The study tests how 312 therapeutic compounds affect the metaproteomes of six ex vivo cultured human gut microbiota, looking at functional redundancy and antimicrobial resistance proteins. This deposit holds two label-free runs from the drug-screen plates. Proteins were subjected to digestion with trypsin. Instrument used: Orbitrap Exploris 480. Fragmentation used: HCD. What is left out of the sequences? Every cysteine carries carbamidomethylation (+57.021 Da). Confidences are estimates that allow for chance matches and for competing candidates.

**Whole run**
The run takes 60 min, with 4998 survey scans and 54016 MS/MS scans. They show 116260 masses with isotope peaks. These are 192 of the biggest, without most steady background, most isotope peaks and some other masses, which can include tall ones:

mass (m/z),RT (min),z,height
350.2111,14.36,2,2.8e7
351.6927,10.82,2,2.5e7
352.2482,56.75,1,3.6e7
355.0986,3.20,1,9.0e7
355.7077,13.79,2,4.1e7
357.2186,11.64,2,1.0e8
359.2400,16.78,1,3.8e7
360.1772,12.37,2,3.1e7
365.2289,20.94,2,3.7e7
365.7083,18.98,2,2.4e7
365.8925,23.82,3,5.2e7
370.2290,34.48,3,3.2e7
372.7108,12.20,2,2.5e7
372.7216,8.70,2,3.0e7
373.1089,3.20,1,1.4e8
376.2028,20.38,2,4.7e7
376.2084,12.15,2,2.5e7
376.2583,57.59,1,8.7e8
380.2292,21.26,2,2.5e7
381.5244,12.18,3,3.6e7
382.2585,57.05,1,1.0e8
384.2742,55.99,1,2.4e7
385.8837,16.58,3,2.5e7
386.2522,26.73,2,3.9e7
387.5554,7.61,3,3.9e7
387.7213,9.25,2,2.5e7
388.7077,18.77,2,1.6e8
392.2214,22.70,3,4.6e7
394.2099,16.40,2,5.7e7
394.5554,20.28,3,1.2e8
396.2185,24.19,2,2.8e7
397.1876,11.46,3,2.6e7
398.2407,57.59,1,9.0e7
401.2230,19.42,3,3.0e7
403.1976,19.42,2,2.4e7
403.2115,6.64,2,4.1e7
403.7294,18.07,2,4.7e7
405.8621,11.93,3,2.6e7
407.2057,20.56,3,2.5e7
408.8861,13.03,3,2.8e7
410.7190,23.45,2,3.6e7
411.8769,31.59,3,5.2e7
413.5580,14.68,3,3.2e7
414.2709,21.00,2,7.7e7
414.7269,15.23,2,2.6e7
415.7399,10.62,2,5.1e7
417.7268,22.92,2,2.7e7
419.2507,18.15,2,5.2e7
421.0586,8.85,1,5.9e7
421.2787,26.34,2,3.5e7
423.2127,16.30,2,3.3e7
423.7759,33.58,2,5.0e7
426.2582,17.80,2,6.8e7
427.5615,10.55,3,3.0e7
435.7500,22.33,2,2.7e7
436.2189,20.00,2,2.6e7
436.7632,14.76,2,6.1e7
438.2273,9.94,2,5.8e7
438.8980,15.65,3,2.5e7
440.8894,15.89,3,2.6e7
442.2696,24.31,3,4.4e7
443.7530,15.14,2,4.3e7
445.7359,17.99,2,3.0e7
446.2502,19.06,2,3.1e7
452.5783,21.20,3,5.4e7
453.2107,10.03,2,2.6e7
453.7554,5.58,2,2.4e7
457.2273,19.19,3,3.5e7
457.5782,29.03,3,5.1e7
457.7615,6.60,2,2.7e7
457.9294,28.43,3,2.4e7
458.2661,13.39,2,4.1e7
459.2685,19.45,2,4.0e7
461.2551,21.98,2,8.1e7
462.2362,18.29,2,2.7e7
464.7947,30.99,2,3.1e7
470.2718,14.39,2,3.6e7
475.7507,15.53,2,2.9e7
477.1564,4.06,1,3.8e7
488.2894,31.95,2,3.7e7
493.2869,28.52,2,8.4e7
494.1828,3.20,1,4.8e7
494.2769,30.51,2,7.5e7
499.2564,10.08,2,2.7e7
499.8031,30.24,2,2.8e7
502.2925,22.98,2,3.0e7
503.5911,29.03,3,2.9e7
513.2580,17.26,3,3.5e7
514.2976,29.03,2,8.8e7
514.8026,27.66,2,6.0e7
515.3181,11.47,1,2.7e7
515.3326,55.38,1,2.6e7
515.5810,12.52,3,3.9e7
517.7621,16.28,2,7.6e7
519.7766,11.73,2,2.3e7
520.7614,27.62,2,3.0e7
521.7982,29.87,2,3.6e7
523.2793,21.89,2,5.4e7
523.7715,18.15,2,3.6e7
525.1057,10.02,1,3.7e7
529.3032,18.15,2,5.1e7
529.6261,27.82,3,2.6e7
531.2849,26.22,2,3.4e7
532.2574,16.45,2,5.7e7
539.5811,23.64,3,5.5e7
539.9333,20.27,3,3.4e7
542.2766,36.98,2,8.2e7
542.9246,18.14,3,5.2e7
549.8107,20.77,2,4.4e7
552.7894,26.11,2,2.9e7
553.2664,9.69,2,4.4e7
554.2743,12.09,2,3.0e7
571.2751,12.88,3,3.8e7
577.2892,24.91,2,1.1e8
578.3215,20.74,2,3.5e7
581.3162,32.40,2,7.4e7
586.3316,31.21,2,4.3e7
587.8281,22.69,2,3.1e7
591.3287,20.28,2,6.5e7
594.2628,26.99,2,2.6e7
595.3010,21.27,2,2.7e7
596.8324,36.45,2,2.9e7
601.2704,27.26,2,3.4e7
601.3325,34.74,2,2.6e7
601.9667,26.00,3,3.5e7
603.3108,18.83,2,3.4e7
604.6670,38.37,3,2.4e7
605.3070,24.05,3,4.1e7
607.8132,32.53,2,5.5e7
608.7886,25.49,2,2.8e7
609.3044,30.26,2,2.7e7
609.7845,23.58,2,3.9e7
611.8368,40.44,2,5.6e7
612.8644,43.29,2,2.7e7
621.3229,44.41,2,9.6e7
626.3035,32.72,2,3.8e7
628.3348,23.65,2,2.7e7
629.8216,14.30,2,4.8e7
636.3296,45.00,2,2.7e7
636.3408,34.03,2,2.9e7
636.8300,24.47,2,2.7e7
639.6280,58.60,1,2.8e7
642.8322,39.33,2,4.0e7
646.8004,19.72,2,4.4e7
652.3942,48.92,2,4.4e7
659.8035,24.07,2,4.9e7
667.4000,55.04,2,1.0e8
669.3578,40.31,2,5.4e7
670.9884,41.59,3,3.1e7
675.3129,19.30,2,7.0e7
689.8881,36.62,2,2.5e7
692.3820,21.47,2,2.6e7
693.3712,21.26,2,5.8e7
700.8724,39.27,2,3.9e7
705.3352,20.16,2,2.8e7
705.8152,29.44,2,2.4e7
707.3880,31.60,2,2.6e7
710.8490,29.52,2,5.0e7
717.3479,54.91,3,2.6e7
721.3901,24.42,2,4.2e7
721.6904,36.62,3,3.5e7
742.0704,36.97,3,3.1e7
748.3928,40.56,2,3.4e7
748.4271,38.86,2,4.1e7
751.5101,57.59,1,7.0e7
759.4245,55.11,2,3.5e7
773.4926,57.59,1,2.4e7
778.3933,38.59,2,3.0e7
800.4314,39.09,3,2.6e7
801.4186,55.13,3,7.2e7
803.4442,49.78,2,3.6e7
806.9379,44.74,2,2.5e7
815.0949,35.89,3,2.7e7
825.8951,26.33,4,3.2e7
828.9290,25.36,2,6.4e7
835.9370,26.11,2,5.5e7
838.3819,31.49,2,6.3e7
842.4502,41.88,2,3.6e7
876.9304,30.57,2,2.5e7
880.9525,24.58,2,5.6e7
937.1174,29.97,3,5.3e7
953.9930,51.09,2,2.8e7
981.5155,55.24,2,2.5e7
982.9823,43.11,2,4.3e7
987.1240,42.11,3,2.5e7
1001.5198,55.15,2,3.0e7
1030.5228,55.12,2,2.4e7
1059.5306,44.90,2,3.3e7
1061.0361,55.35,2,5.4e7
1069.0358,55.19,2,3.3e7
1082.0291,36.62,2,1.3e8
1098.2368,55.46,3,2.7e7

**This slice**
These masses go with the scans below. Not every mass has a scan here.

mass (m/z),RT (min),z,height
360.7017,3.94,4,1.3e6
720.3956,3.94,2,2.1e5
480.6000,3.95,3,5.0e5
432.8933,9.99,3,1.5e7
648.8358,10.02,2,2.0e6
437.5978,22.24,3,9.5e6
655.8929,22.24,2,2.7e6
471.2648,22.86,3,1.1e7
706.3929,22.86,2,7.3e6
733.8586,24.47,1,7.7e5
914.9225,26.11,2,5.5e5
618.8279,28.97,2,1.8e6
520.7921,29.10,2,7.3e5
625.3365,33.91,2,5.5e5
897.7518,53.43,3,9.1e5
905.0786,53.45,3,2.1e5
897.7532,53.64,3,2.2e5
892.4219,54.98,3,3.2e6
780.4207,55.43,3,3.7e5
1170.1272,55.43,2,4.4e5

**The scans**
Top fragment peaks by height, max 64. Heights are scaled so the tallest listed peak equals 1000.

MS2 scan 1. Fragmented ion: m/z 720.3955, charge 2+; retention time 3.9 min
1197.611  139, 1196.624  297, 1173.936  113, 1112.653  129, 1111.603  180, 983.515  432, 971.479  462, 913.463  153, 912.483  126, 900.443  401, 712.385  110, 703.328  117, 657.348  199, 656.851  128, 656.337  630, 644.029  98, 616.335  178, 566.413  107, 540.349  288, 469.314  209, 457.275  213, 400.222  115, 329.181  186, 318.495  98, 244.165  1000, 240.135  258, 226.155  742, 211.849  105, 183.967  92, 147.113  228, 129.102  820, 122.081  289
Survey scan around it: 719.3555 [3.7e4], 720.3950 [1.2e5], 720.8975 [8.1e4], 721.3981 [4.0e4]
Labelled peaks: 244.165: y2; 129.102: y1-H2O; 226.155: y2-H2O; 656.337: y13^2; 971.479: b10; 983.515: y10; 900.443: b9; 1196.624: b12; 540.349: y5; 147.113: y1; 457.275: b4; 469.314: y4; 657.348: b6; 329.181: b3; 1111.603: y11; 912.483: y9
ID: KAEKAEAGDAPKPK
Chance of being right: 99%

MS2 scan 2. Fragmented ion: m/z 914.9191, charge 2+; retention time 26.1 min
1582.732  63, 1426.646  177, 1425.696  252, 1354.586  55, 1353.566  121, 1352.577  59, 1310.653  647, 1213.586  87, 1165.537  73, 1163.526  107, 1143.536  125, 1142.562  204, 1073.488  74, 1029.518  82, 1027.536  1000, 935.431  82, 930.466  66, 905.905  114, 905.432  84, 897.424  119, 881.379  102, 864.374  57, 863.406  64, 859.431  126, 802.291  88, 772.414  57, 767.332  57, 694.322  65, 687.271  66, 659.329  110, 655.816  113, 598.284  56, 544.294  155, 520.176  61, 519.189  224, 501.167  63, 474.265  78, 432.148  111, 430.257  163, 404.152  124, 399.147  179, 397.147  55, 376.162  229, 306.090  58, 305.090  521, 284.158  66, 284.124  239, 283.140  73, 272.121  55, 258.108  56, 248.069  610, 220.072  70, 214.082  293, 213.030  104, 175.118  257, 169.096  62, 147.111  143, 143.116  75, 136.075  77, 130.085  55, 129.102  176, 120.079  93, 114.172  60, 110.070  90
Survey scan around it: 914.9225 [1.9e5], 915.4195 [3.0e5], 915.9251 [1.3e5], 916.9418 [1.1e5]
Labelled peaks: 1027.536: y10; 1310.653: y13; 248.069: b2; 305.090: b3; 1425.696: y14; 284.124: DPA internal; 376.162: a4; 519.189: b5; 1142.562: y11; 399.147: DPAD internal; 129.102: y1-H2O; 430.257: y4; 147.111: y1; 859.431: y8; 404.152: b4; 905.905: precursor-H2O^2; 655.816: y13^2; 659.329: y6; 802.291: b8; 1213.586: y12; 220.072: a2; 284.158: PSV internal; 930.466: y9; 687.271: b7; 501.167: b5-H2O; 169.096: PA internal; 772.414: y7; 130.085: y1-NH3; 272.121: GVD internal
ID: SCGVDPADPASLDNPSVK
Chance of being right: 99%

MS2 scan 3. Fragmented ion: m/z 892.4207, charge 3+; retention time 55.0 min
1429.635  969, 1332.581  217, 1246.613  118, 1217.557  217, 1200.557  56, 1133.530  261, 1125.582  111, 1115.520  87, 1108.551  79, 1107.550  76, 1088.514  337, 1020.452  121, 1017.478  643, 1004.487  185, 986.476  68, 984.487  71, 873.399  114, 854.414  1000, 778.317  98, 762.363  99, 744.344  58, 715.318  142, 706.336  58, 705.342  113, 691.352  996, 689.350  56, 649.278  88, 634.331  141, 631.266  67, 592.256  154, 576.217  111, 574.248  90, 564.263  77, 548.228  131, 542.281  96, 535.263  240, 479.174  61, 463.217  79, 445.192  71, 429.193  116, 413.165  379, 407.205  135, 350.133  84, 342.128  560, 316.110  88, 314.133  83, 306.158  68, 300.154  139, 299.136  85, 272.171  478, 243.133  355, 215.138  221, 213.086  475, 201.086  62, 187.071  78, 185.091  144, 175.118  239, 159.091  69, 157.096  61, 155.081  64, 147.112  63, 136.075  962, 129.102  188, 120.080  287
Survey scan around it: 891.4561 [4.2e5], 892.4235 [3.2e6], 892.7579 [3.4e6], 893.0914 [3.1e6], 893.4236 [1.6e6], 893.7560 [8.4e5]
Labelled peaks: 854.414: y7; 691.352: y6; 1429.635: y12; 136.075: imm Y; 1017.478: y8; 342.128: PDE internal; 213.086: PD internal; 413.165: PDEA internal; 243.133: b2; 1088.514: y9; 120.080: imm F; 1133.530: b10; 535.263: y4; 175.118: y1; 215.138: a2; 1217.557: y10; 1332.581: y11; 129.102: GV-CO internal; 1004.487: b9; 592.256: b5; 185.091: PD-CO internal; 715.318: y12^2; 634.331: y5; 300.154: LGE internal; 407.205: y3; 1246.613: b11; 429.193: GELE internal; 873.399: b8-H2O; 705.342: b6; 762.363: b7; 574.248: b5-H2O; 316.110: DEA internal; 1115.520: b10-H2O; 350.133: SDF internal; 463.217: SDFL internal; 187.071: GE internal; 564.263: a5; 445.192: b4; 986.476: b9-H2O; 306.158: y2; 201.086: EA internal; 479.174: ESDF internal; 157.096: GV internal
ID: IESDFLGELEIPDEAYYGVQTMR
Chance of being right: 99%

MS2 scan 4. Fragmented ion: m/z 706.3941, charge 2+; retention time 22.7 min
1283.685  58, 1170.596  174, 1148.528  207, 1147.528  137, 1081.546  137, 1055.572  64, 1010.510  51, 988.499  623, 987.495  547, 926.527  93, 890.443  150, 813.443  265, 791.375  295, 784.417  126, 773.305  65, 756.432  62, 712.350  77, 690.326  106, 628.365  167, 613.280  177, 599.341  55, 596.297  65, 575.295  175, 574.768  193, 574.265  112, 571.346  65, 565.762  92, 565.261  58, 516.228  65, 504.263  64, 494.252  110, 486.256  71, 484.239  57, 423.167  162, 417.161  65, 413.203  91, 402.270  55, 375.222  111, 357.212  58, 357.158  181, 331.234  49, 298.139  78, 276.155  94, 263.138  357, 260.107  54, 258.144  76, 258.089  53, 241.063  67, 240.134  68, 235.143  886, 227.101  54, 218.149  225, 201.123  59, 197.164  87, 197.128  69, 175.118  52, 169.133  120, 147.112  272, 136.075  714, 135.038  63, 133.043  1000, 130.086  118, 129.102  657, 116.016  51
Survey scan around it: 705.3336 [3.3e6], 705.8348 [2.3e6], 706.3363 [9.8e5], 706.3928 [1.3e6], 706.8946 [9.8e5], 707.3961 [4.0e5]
Labelled peaks: 129.102: y1-H2O; 147.112: y1; 813.443: y9; 218.149: y2; 1170.596: y12; 628.365: y6; 1081.546: b11; 784.417: b8; 130.086: y1-NH3; 926.527: y10; 486.256: b4; 571.346: a5; 1055.572: y11; 201.123: y2-NH3; 1283.685: y13; 357.212: b3; 599.341: b5; 402.270: y4; 1010.510: b10; 331.234: y3
ID: KIDEIGGAPEAIAK
Chance of being right: 99%
Looks chimeric with: YVCPVTDAEVEK, charge 2, m/z 705.33; its peaks: 263.138: b2; 276.155: y2; 375.222: y3; 423.167: b3; 504.263: y4; 690.326: y6; 791.375: y7; 890.443: y8; 987.495: y9; 1147.528: y10

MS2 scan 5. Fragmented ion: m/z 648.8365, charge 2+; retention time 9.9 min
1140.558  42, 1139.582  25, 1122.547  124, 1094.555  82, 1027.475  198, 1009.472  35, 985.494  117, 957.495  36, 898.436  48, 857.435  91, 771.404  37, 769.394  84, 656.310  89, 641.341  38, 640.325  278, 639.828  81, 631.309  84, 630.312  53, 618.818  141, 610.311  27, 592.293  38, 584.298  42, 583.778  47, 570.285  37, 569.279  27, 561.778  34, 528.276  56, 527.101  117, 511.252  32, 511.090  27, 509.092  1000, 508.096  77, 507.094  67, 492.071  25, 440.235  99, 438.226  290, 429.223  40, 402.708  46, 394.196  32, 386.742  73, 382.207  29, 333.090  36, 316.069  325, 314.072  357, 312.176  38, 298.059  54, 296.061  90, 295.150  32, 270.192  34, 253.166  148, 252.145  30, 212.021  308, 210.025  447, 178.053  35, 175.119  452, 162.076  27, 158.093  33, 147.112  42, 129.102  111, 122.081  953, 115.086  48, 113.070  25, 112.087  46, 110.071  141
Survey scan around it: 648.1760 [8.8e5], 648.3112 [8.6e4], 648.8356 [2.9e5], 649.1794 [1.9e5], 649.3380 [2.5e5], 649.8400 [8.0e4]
Labelled peaks: 175.119: y1; 640.325: precursor-NH3^2; 1027.475: y8; 253.166: b2-NH3; 110.071: imm H; 1122.547: b9; 985.494: b8; 440.235: y3; 857.435: b7; 656.310: y5; 769.394: y6; 1094.555: a9; 639.828: precursor-H2O^2; 528.276: b4; 898.436: y7; 583.778: y9-NH3^2; 112.087: imm R-NH3; 429.223: b7^2; 592.293: y9^2; 312.176: y2; 957.495: a8; 1009.472: y8-H2O; 270.192: b2; 561.778: b9^2; 158.093: y1-NH3; 511.252: b4-NH3; 295.150: y2-NH3; 382.207: b3-NH3; 569.279: y4
ID: LREEISEQHR
Chance of being right: 99%

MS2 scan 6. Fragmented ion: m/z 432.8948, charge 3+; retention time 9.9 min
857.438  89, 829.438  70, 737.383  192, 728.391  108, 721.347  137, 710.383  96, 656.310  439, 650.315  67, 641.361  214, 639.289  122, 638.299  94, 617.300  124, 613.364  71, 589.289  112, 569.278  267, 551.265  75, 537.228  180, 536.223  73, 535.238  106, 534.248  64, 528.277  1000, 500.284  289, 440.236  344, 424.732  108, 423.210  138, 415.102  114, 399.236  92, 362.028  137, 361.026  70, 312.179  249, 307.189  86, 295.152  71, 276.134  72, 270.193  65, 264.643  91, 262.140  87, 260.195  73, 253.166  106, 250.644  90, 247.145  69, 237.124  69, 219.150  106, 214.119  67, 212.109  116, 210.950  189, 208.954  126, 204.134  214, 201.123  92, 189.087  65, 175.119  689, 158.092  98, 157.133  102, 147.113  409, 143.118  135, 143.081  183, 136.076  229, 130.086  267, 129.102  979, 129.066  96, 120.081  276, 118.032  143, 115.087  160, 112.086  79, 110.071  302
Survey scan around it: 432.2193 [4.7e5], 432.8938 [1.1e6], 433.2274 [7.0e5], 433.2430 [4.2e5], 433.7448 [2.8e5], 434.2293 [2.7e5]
The same neutral mass as scan 5, at another charge and at about the same time. Shared peaks include scan 5's b2, b4, b7, y1, y2, y3, y4 and y5.
Labelled peaks: 528.277: b4; 175.119: y1; 656.310: y5; 440.236: y3; 110.071: imm H; 500.284: a4; 569.278: y4; 312.179: y2; 641.361: b5; 423.210: y3-NH3; 639.289: y5-NH3; 212.109: y3-NH3^2; 728.391: b6; 253.166: b2-NH3; 158.092: y1-NH3; 710.383: b6-H2O; 638.299: y5-H2O; 399.236: b3; 201.123: IS internal; 264.643: b4^2; 857.438: b7; 112.086: imm R-NH3; 551.265: y4-H2O; 276.134: y4-H2O^2; 613.364: a5; 295.152: y2-NH3; 829.438: a7; 270.193: b2
ID: LREEISEQHR
Chance of being right: 99%

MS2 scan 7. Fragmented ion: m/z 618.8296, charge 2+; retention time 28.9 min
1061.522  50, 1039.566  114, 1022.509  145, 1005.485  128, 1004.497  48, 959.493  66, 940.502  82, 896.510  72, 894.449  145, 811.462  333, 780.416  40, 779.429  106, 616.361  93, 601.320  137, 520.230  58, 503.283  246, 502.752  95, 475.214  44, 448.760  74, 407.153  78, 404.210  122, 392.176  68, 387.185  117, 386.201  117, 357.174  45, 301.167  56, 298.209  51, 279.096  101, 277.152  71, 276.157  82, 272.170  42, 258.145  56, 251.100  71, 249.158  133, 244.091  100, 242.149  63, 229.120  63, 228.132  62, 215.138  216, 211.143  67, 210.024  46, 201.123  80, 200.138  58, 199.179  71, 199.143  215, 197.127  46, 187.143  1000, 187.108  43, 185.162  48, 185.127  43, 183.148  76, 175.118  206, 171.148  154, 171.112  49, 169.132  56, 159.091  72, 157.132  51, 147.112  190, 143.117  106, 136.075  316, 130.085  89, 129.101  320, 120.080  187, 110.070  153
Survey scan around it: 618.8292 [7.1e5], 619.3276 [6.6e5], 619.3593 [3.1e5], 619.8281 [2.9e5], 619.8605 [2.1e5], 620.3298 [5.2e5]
Labelled peaks: 187.143: a2; 129.101: y1-H2O; 136.075: imm Y; 503.283: y4; 215.138: b2; 147.112: y1; 1022.509: y8; 894.449: y7; 249.158: YI-CO internal; 1005.485: y8-NH3; 404.210: y3; 387.185: y3-NH3; 386.201: y3-H2O; 779.429: y6; 279.096: DY internal; 244.091: QD internal; 502.752: y8-H2O^2; 616.361: y5; 130.085: y1-NH3; 276.157: y2; 407.153: QDY internal; 251.100: DY-CO internal; 277.152: YI internal; 392.176: DYI internal; 242.149: LQ internal; 228.132: VQ internal; 200.138: VQ-CO internal; 258.145: y2-H2O; 1004.497: y8-H2O; 197.127: b2-H2O; 357.174: LQD internal
ID: TLQDYIVQEK
Chance of being right: 99%

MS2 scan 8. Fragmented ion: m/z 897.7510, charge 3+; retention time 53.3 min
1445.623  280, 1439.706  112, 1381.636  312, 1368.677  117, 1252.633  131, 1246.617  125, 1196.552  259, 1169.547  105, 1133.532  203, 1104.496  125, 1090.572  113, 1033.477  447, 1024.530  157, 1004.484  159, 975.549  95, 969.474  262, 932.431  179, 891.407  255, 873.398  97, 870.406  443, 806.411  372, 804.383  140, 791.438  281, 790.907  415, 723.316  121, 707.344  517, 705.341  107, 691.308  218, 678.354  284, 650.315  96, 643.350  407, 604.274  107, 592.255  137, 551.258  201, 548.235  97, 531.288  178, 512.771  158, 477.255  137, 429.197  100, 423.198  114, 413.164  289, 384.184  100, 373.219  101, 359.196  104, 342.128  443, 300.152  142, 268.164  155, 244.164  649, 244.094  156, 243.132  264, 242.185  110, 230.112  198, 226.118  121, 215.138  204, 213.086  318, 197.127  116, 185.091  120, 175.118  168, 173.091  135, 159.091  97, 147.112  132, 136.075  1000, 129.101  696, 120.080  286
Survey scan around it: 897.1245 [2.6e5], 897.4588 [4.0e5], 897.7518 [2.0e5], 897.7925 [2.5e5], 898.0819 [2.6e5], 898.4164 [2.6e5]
Against scan 3, the neutral mass is about 15.99 Da heavier. The peaks in common include that scan's b2, b5, b6, b9, b10, b11 and y1. Moved by the same mass: that scan's y3 to 423.198, y4 to 551.258, y5 to 650.315, y6 to 707.344, y7 to 870.406.
Labelled peaks: 136.075: imm Y; 707.344: y6; 1033.477: y8; 870.406: y7; 342.128: PDE internal; 643.350: y6-CH4SO; 806.411: y7-CH4SO; 1381.636: y12-CH4SO; 413.164: PDEA internal; 120.080: imm F; 1445.623: y12; 243.132: b2; 969.474: y8-CH4SO; 891.407: b8; 215.138: a2; 1133.532: b10; 551.258: y4; 175.118: y1; 1004.484: b9; 300.152: LGE internal; 592.255: b5; 1104.496: y9; 1246.617: b11; 723.316: y12^2; 423.198: y3; 705.341: b6; 1169.547: y10-CH4SO; 429.197: GELE internal; 873.398: b8-H2O; 650.315: y5
ID: IESDFLGELEIPDEAYYGVQTM(+15.99)R
Chance of being right: 99%
Looks chimeric with: ATLKPEGQQALDQLYTQLSNMDPK, charge 3, m/z 897.13; its peaks: 147.112: y1; 173.091: b2; 244.164: y2; 604.274: y5; 691.308: y6; 804.383: y7; 1024.530: b10; 1196.552: y10

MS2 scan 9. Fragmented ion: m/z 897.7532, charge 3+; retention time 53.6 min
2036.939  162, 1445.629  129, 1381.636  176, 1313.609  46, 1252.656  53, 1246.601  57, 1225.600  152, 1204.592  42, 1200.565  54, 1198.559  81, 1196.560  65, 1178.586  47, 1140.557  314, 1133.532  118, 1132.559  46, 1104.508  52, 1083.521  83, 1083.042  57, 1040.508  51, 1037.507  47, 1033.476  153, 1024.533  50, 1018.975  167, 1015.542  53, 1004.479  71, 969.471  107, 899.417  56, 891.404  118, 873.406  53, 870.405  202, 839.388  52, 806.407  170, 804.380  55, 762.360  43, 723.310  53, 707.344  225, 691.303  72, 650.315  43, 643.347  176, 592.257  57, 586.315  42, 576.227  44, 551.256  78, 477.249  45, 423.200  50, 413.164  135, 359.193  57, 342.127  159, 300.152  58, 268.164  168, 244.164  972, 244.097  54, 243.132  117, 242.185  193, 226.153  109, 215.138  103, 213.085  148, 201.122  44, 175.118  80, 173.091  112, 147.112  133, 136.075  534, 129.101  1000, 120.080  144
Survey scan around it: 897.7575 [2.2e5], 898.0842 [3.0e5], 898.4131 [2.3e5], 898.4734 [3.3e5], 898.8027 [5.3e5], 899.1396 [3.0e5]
Same precursor as scan 8 and at about the same time. Recurring here: that scan's y4, y5, y6, y7, y8, y9, y12 and y12^2.
Labelled peaks: 136.075: imm Y; 707.344: y6; 870.405: y7; 643.347: y6-CH4SO; 1381.636: y12-CH4SO; 806.407: y7-CH4SO; 342.127: PDE internal; 1033.476: y8; 120.080: imm F; 413.164: PDEA internal; 1445.629: y12; 891.404: b8; 1133.532: b10; 243.132: b2; 969.471: y8-CH4SO; 215.138: a2; 175.118: y1; 551.256: y4; 1004.479: b9; 300.152: LGE internal; 1246.601: b11; 592.257: b5; 723.310: y12^2; 1104.508: y9; 1040.508: y9-CH4SO; 423.200: y3; 576.227: PDEAY internal; 762.360: b7; 650.315: y5
ID: IESDFLGELEIPDEAYYGVQTM(+15.99)R
Chance of being right: 99%

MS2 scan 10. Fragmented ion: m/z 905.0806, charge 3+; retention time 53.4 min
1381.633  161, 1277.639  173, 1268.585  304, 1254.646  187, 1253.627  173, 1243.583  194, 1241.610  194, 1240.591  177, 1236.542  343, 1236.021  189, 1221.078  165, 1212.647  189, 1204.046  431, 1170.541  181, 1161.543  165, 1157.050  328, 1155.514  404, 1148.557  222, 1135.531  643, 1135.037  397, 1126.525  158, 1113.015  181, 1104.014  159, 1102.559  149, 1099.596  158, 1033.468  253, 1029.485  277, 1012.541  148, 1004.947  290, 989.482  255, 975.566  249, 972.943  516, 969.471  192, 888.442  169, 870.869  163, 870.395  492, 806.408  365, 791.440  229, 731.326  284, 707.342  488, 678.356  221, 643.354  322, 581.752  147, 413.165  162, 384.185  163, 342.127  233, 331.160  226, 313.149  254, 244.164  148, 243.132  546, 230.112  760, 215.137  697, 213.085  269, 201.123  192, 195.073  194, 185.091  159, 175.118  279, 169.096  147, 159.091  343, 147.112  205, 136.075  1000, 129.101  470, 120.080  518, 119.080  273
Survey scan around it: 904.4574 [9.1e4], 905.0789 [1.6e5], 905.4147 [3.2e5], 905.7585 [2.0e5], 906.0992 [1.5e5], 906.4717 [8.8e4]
Labelled peaks: 136.075: imm Y; 215.137: a2; 1135.531: y19^2+i; 243.132: b2; 120.080: imm F; 972.943: y17-CH4SO^2; 870.395: y7; 707.342: y6; 1155.514: b10; 1135.037: y19^2; 806.408: y7-CH4SO; 1268.585: b11; 1004.947: y17^2; 175.118: y1; 1033.468: y8; 342.127: PDE internal; 969.471: y8-CH4SO; 1240.591: a11; 413.165: PDEA internal; 1381.633: y12-CH4SO; 1126.525: y19-NH3^2
ID: IESDFLGELEIPDEAYYGVQTM(+15.99)R and a sodium ion in place of a proton (+21.982 Da), position not fixed by the fragments
Chance of being right: 40%

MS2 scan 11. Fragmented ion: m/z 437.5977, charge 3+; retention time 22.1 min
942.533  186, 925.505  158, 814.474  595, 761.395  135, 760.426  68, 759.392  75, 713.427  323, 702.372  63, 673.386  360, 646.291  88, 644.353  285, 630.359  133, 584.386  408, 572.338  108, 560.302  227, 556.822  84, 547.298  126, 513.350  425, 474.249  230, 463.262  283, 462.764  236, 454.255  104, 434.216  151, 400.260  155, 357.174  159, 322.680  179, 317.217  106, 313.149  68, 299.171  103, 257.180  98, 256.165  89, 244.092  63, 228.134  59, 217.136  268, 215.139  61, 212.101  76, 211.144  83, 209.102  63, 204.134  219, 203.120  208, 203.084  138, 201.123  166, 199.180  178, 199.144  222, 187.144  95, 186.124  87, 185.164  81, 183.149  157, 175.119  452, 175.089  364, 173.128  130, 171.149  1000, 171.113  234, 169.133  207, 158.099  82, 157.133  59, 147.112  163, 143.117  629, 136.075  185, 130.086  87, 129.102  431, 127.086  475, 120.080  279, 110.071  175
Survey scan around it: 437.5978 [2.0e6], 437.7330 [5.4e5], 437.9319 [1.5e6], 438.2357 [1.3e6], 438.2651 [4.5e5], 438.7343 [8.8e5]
Labelled peaks: 171.149: a2; 814.474: y7; 175.119: y1; 513.350: y4; 584.386: y5; 713.427: y6; 463.262: y8-NH3^2; 462.764: y8-H2O^2; 199.144: b2; 942.533: y8; 925.505: y8-NH3; 299.171: GLQ internal; 257.180: y4^2; 256.165: b3; 556.822: y10^2
ID: VVGLQTEAPLKR
Chance of being right: 99%

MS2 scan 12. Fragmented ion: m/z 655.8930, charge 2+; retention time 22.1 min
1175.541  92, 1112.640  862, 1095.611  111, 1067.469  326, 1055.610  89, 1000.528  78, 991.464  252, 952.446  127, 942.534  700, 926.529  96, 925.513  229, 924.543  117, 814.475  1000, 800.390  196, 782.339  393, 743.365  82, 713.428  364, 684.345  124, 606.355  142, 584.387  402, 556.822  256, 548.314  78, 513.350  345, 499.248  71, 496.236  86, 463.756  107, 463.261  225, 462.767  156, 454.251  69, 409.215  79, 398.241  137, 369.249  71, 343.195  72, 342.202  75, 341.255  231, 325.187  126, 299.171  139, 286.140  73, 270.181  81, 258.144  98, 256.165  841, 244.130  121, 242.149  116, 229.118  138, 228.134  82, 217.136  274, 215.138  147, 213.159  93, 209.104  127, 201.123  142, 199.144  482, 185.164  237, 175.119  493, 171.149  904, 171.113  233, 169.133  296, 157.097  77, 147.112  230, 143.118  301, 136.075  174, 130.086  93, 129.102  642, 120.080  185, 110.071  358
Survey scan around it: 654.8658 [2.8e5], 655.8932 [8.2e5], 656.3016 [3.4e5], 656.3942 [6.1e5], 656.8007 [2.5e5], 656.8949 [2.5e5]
The same neutral mass as scan 11, at another charge and at about the same time. Recurring here: scan 11's b3, y1, y4, y5, y6, y7, y8 and y10^2.
Labelled peaks: 814.475: y7; 171.149: a2; 1112.640: y10; 256.165: b3; 942.534: y8; 129.102: VG-CO internal; 175.119: y1; 199.144: b2; 584.387: y5; 713.428: y6; 513.350: y4; 143.118: GL-CO internal; 556.822: y10^2; 171.113: GL internal; 341.255: a4; 925.513: y8-NH3; 463.261: y8-NH3^2; 462.767: y8-H2O^2; 606.355: y11^2; 299.171: GLQ internal; 398.241: VGLQ internal; 325.187: LQT-H2O internal; 242.149: LQ internal; 1095.611: y10-NH3; 1055.610: y9; 270.181: VGL internal; 548.314: y10-NH3^2; 157.097: VG internal; 343.195: LQT internal; 369.249: b4
ID: VVGLQTEAPLKR
Chance of being right: 99%

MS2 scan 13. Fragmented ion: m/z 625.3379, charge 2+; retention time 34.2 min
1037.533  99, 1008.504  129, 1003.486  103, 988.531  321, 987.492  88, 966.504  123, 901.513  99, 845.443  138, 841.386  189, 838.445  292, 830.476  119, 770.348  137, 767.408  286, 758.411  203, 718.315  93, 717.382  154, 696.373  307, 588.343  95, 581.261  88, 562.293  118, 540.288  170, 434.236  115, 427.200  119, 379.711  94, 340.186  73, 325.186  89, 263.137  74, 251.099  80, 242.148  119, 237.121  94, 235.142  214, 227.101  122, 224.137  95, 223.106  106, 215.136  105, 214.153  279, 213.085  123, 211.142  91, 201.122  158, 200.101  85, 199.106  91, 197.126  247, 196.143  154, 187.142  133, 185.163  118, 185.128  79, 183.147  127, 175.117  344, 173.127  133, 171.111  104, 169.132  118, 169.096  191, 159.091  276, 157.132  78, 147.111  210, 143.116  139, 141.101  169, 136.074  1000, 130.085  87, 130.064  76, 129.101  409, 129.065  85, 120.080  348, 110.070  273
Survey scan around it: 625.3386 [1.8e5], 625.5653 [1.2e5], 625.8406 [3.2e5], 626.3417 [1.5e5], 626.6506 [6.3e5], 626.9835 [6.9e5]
Labelled peaks: 136.074: imm Y; 129.101: y1-H2O; 214.153: a2; 159.091: imm W; 147.111: y1; 758.411: y6; 845.443: y7; 1008.504: y8; 242.148: b2; 562.293: y4; 434.236: y3; 224.137: b2-H2O; 379.711: y6^2; 325.186: PVQ internal; 130.085: y1-NH3
ID: QLYSPVQWTK
Chance of being right: 90%

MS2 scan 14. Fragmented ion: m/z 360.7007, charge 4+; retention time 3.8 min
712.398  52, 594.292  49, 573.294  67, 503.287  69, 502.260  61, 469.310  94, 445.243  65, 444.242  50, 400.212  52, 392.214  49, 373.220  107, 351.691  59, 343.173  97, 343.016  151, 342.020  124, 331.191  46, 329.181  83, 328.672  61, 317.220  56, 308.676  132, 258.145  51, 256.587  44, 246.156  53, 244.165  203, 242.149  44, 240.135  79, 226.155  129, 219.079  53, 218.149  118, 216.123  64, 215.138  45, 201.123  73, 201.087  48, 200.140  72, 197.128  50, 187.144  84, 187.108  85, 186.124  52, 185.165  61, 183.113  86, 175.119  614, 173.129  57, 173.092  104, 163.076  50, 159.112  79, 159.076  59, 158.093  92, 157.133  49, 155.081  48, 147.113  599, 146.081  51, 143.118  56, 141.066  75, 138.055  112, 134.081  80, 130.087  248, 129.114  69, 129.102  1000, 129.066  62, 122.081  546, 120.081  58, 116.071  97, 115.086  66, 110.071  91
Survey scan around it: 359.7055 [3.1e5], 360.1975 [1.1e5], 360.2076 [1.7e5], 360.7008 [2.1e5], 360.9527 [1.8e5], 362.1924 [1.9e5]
The same neutral mass as scan 1, in a different charge state and at about the same time. The peaks in common include scan 1's b3, y1, y2 and y4.
Labelled peaks: 129.102: y1-H2O; 147.113: y1; 130.087: y1-NH3; 244.165: y2; 226.155: y2-H2O; 469.310: y4; 183.113: b2-NH3; 329.181: b3; 200.140: b2; 712.398: y7
ID: KAEKAEAGDAPKPK
Chance of being right: 99%

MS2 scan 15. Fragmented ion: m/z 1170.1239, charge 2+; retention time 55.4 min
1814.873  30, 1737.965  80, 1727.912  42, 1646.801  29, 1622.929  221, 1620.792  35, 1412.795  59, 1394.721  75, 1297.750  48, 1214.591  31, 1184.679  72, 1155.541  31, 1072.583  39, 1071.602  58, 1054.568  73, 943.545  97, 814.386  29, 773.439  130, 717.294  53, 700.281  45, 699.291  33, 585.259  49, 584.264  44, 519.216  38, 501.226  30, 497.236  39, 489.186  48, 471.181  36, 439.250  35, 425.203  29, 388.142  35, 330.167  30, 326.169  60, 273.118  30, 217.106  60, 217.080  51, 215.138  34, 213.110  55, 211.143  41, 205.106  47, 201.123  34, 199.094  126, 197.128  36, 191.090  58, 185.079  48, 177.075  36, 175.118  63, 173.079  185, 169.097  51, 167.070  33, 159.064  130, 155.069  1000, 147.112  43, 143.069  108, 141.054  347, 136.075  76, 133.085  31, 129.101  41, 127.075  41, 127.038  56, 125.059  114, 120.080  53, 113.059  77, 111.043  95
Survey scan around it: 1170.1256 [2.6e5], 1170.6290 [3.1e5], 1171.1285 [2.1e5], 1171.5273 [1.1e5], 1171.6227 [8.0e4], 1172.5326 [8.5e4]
Labelled peaks: 1622.929: y15; 773.439: y7; 943.545: y9; 1737.965: y16; 1054.568: y10-NH3; 1184.679: y11; 326.169: LDP internal; 1412.795: y13; 1071.602: y10; 717.294: b7; 217.080: b2; 585.259: b6-NH3; 489.186: b5; 1297.750: y12; 700.281: b7-NH3; 584.264: b6-H2O; 147.112: y1; 129.101: y1-H2O; 471.181: b5-H2O; 439.250: LDPL internal; 388.142: b4; 699.291: b7-H2O; 1155.541: b11; 273.118: GNT internal; 330.167: TLD internal
ID: SEGNTLDPLDIIQGIGLEDLVK
Chance of being right: 99%

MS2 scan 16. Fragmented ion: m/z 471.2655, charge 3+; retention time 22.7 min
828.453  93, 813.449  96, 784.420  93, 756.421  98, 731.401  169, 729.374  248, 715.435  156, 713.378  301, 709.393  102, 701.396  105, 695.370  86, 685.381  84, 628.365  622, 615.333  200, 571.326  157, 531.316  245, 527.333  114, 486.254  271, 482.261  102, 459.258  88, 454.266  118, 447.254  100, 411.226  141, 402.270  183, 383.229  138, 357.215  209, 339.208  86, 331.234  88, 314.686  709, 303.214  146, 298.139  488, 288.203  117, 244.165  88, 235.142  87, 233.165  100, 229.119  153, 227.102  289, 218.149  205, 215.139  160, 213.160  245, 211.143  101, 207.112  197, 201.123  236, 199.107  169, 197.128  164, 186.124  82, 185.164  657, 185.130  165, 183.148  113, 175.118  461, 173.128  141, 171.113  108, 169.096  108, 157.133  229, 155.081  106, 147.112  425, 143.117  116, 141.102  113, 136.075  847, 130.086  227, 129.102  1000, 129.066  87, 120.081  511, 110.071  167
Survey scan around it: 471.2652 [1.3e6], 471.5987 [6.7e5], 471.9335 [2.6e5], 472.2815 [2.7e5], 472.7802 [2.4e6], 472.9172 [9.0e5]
Same neutral mass as scan 4, in a different charge state and at about the same time. Recurring here: scan 4's b4, b8, y1, y2, y3, y4, y6 and y9.
Labelled peaks: 129.102: y1-H2O; 314.686: y6^2; 628.365: y6; 298.139: APE internal; 147.112: y1; 713.378: b7; 486.254: b4; 531.316: y5; 201.123: y2-NH3; 130.086: y1-NH3; 357.215: b3; 218.149: y2; 402.270: y4; 411.226: PEAI internal; 482.261: PEAIA internal; 756.421: y8; 813.449: y9; 784.420: b8; 331.234: y3; 695.370: b7-H2O; 339.208: b3-H2O; 685.381: a7
ID: KIDEIGGAPEAIAK
Chance of being right: 99%

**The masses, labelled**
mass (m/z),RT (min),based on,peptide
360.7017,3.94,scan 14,KAEKAEAGDAPKPK
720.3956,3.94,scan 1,KAEKAEAGDAPKPK
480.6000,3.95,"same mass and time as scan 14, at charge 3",KAEKAEAGDAPKPK
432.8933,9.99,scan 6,LREEISEQHR
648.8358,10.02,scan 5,LREEISEQHR
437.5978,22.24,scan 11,VVGLQTEAPLKR
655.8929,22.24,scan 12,VVGLQTEAPLKR
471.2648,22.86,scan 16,KIDEIGGAPEAIAK
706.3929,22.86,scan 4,KIDEIGGAPEAIAK
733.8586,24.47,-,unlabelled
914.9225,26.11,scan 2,SCGVDPADPASLDNPSVK
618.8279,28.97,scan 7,TLQDYIVQEK
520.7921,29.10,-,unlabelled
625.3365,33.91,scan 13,QLYSPVQWTK
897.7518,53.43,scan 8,IESDFLGELEIPDEAYYGVQTM(+15.99)R
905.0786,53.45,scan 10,"IESDFLGELEIPDEAYYGVQTM(+15.99)R and a sodium ion in place of a proton (+21.982 Da), position not fixed by the fragments (only a guess)"
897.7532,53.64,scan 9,IESDFLGELEIPDEAYYGVQTM(+15.99)R
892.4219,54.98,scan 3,IESDFLGELEIPDEAYYGVQTMR
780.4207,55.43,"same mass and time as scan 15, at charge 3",SEGNTLDPLDIIQGIGLEDLVK
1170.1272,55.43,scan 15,SEGNTLDPLDIIQGIGLEDLVK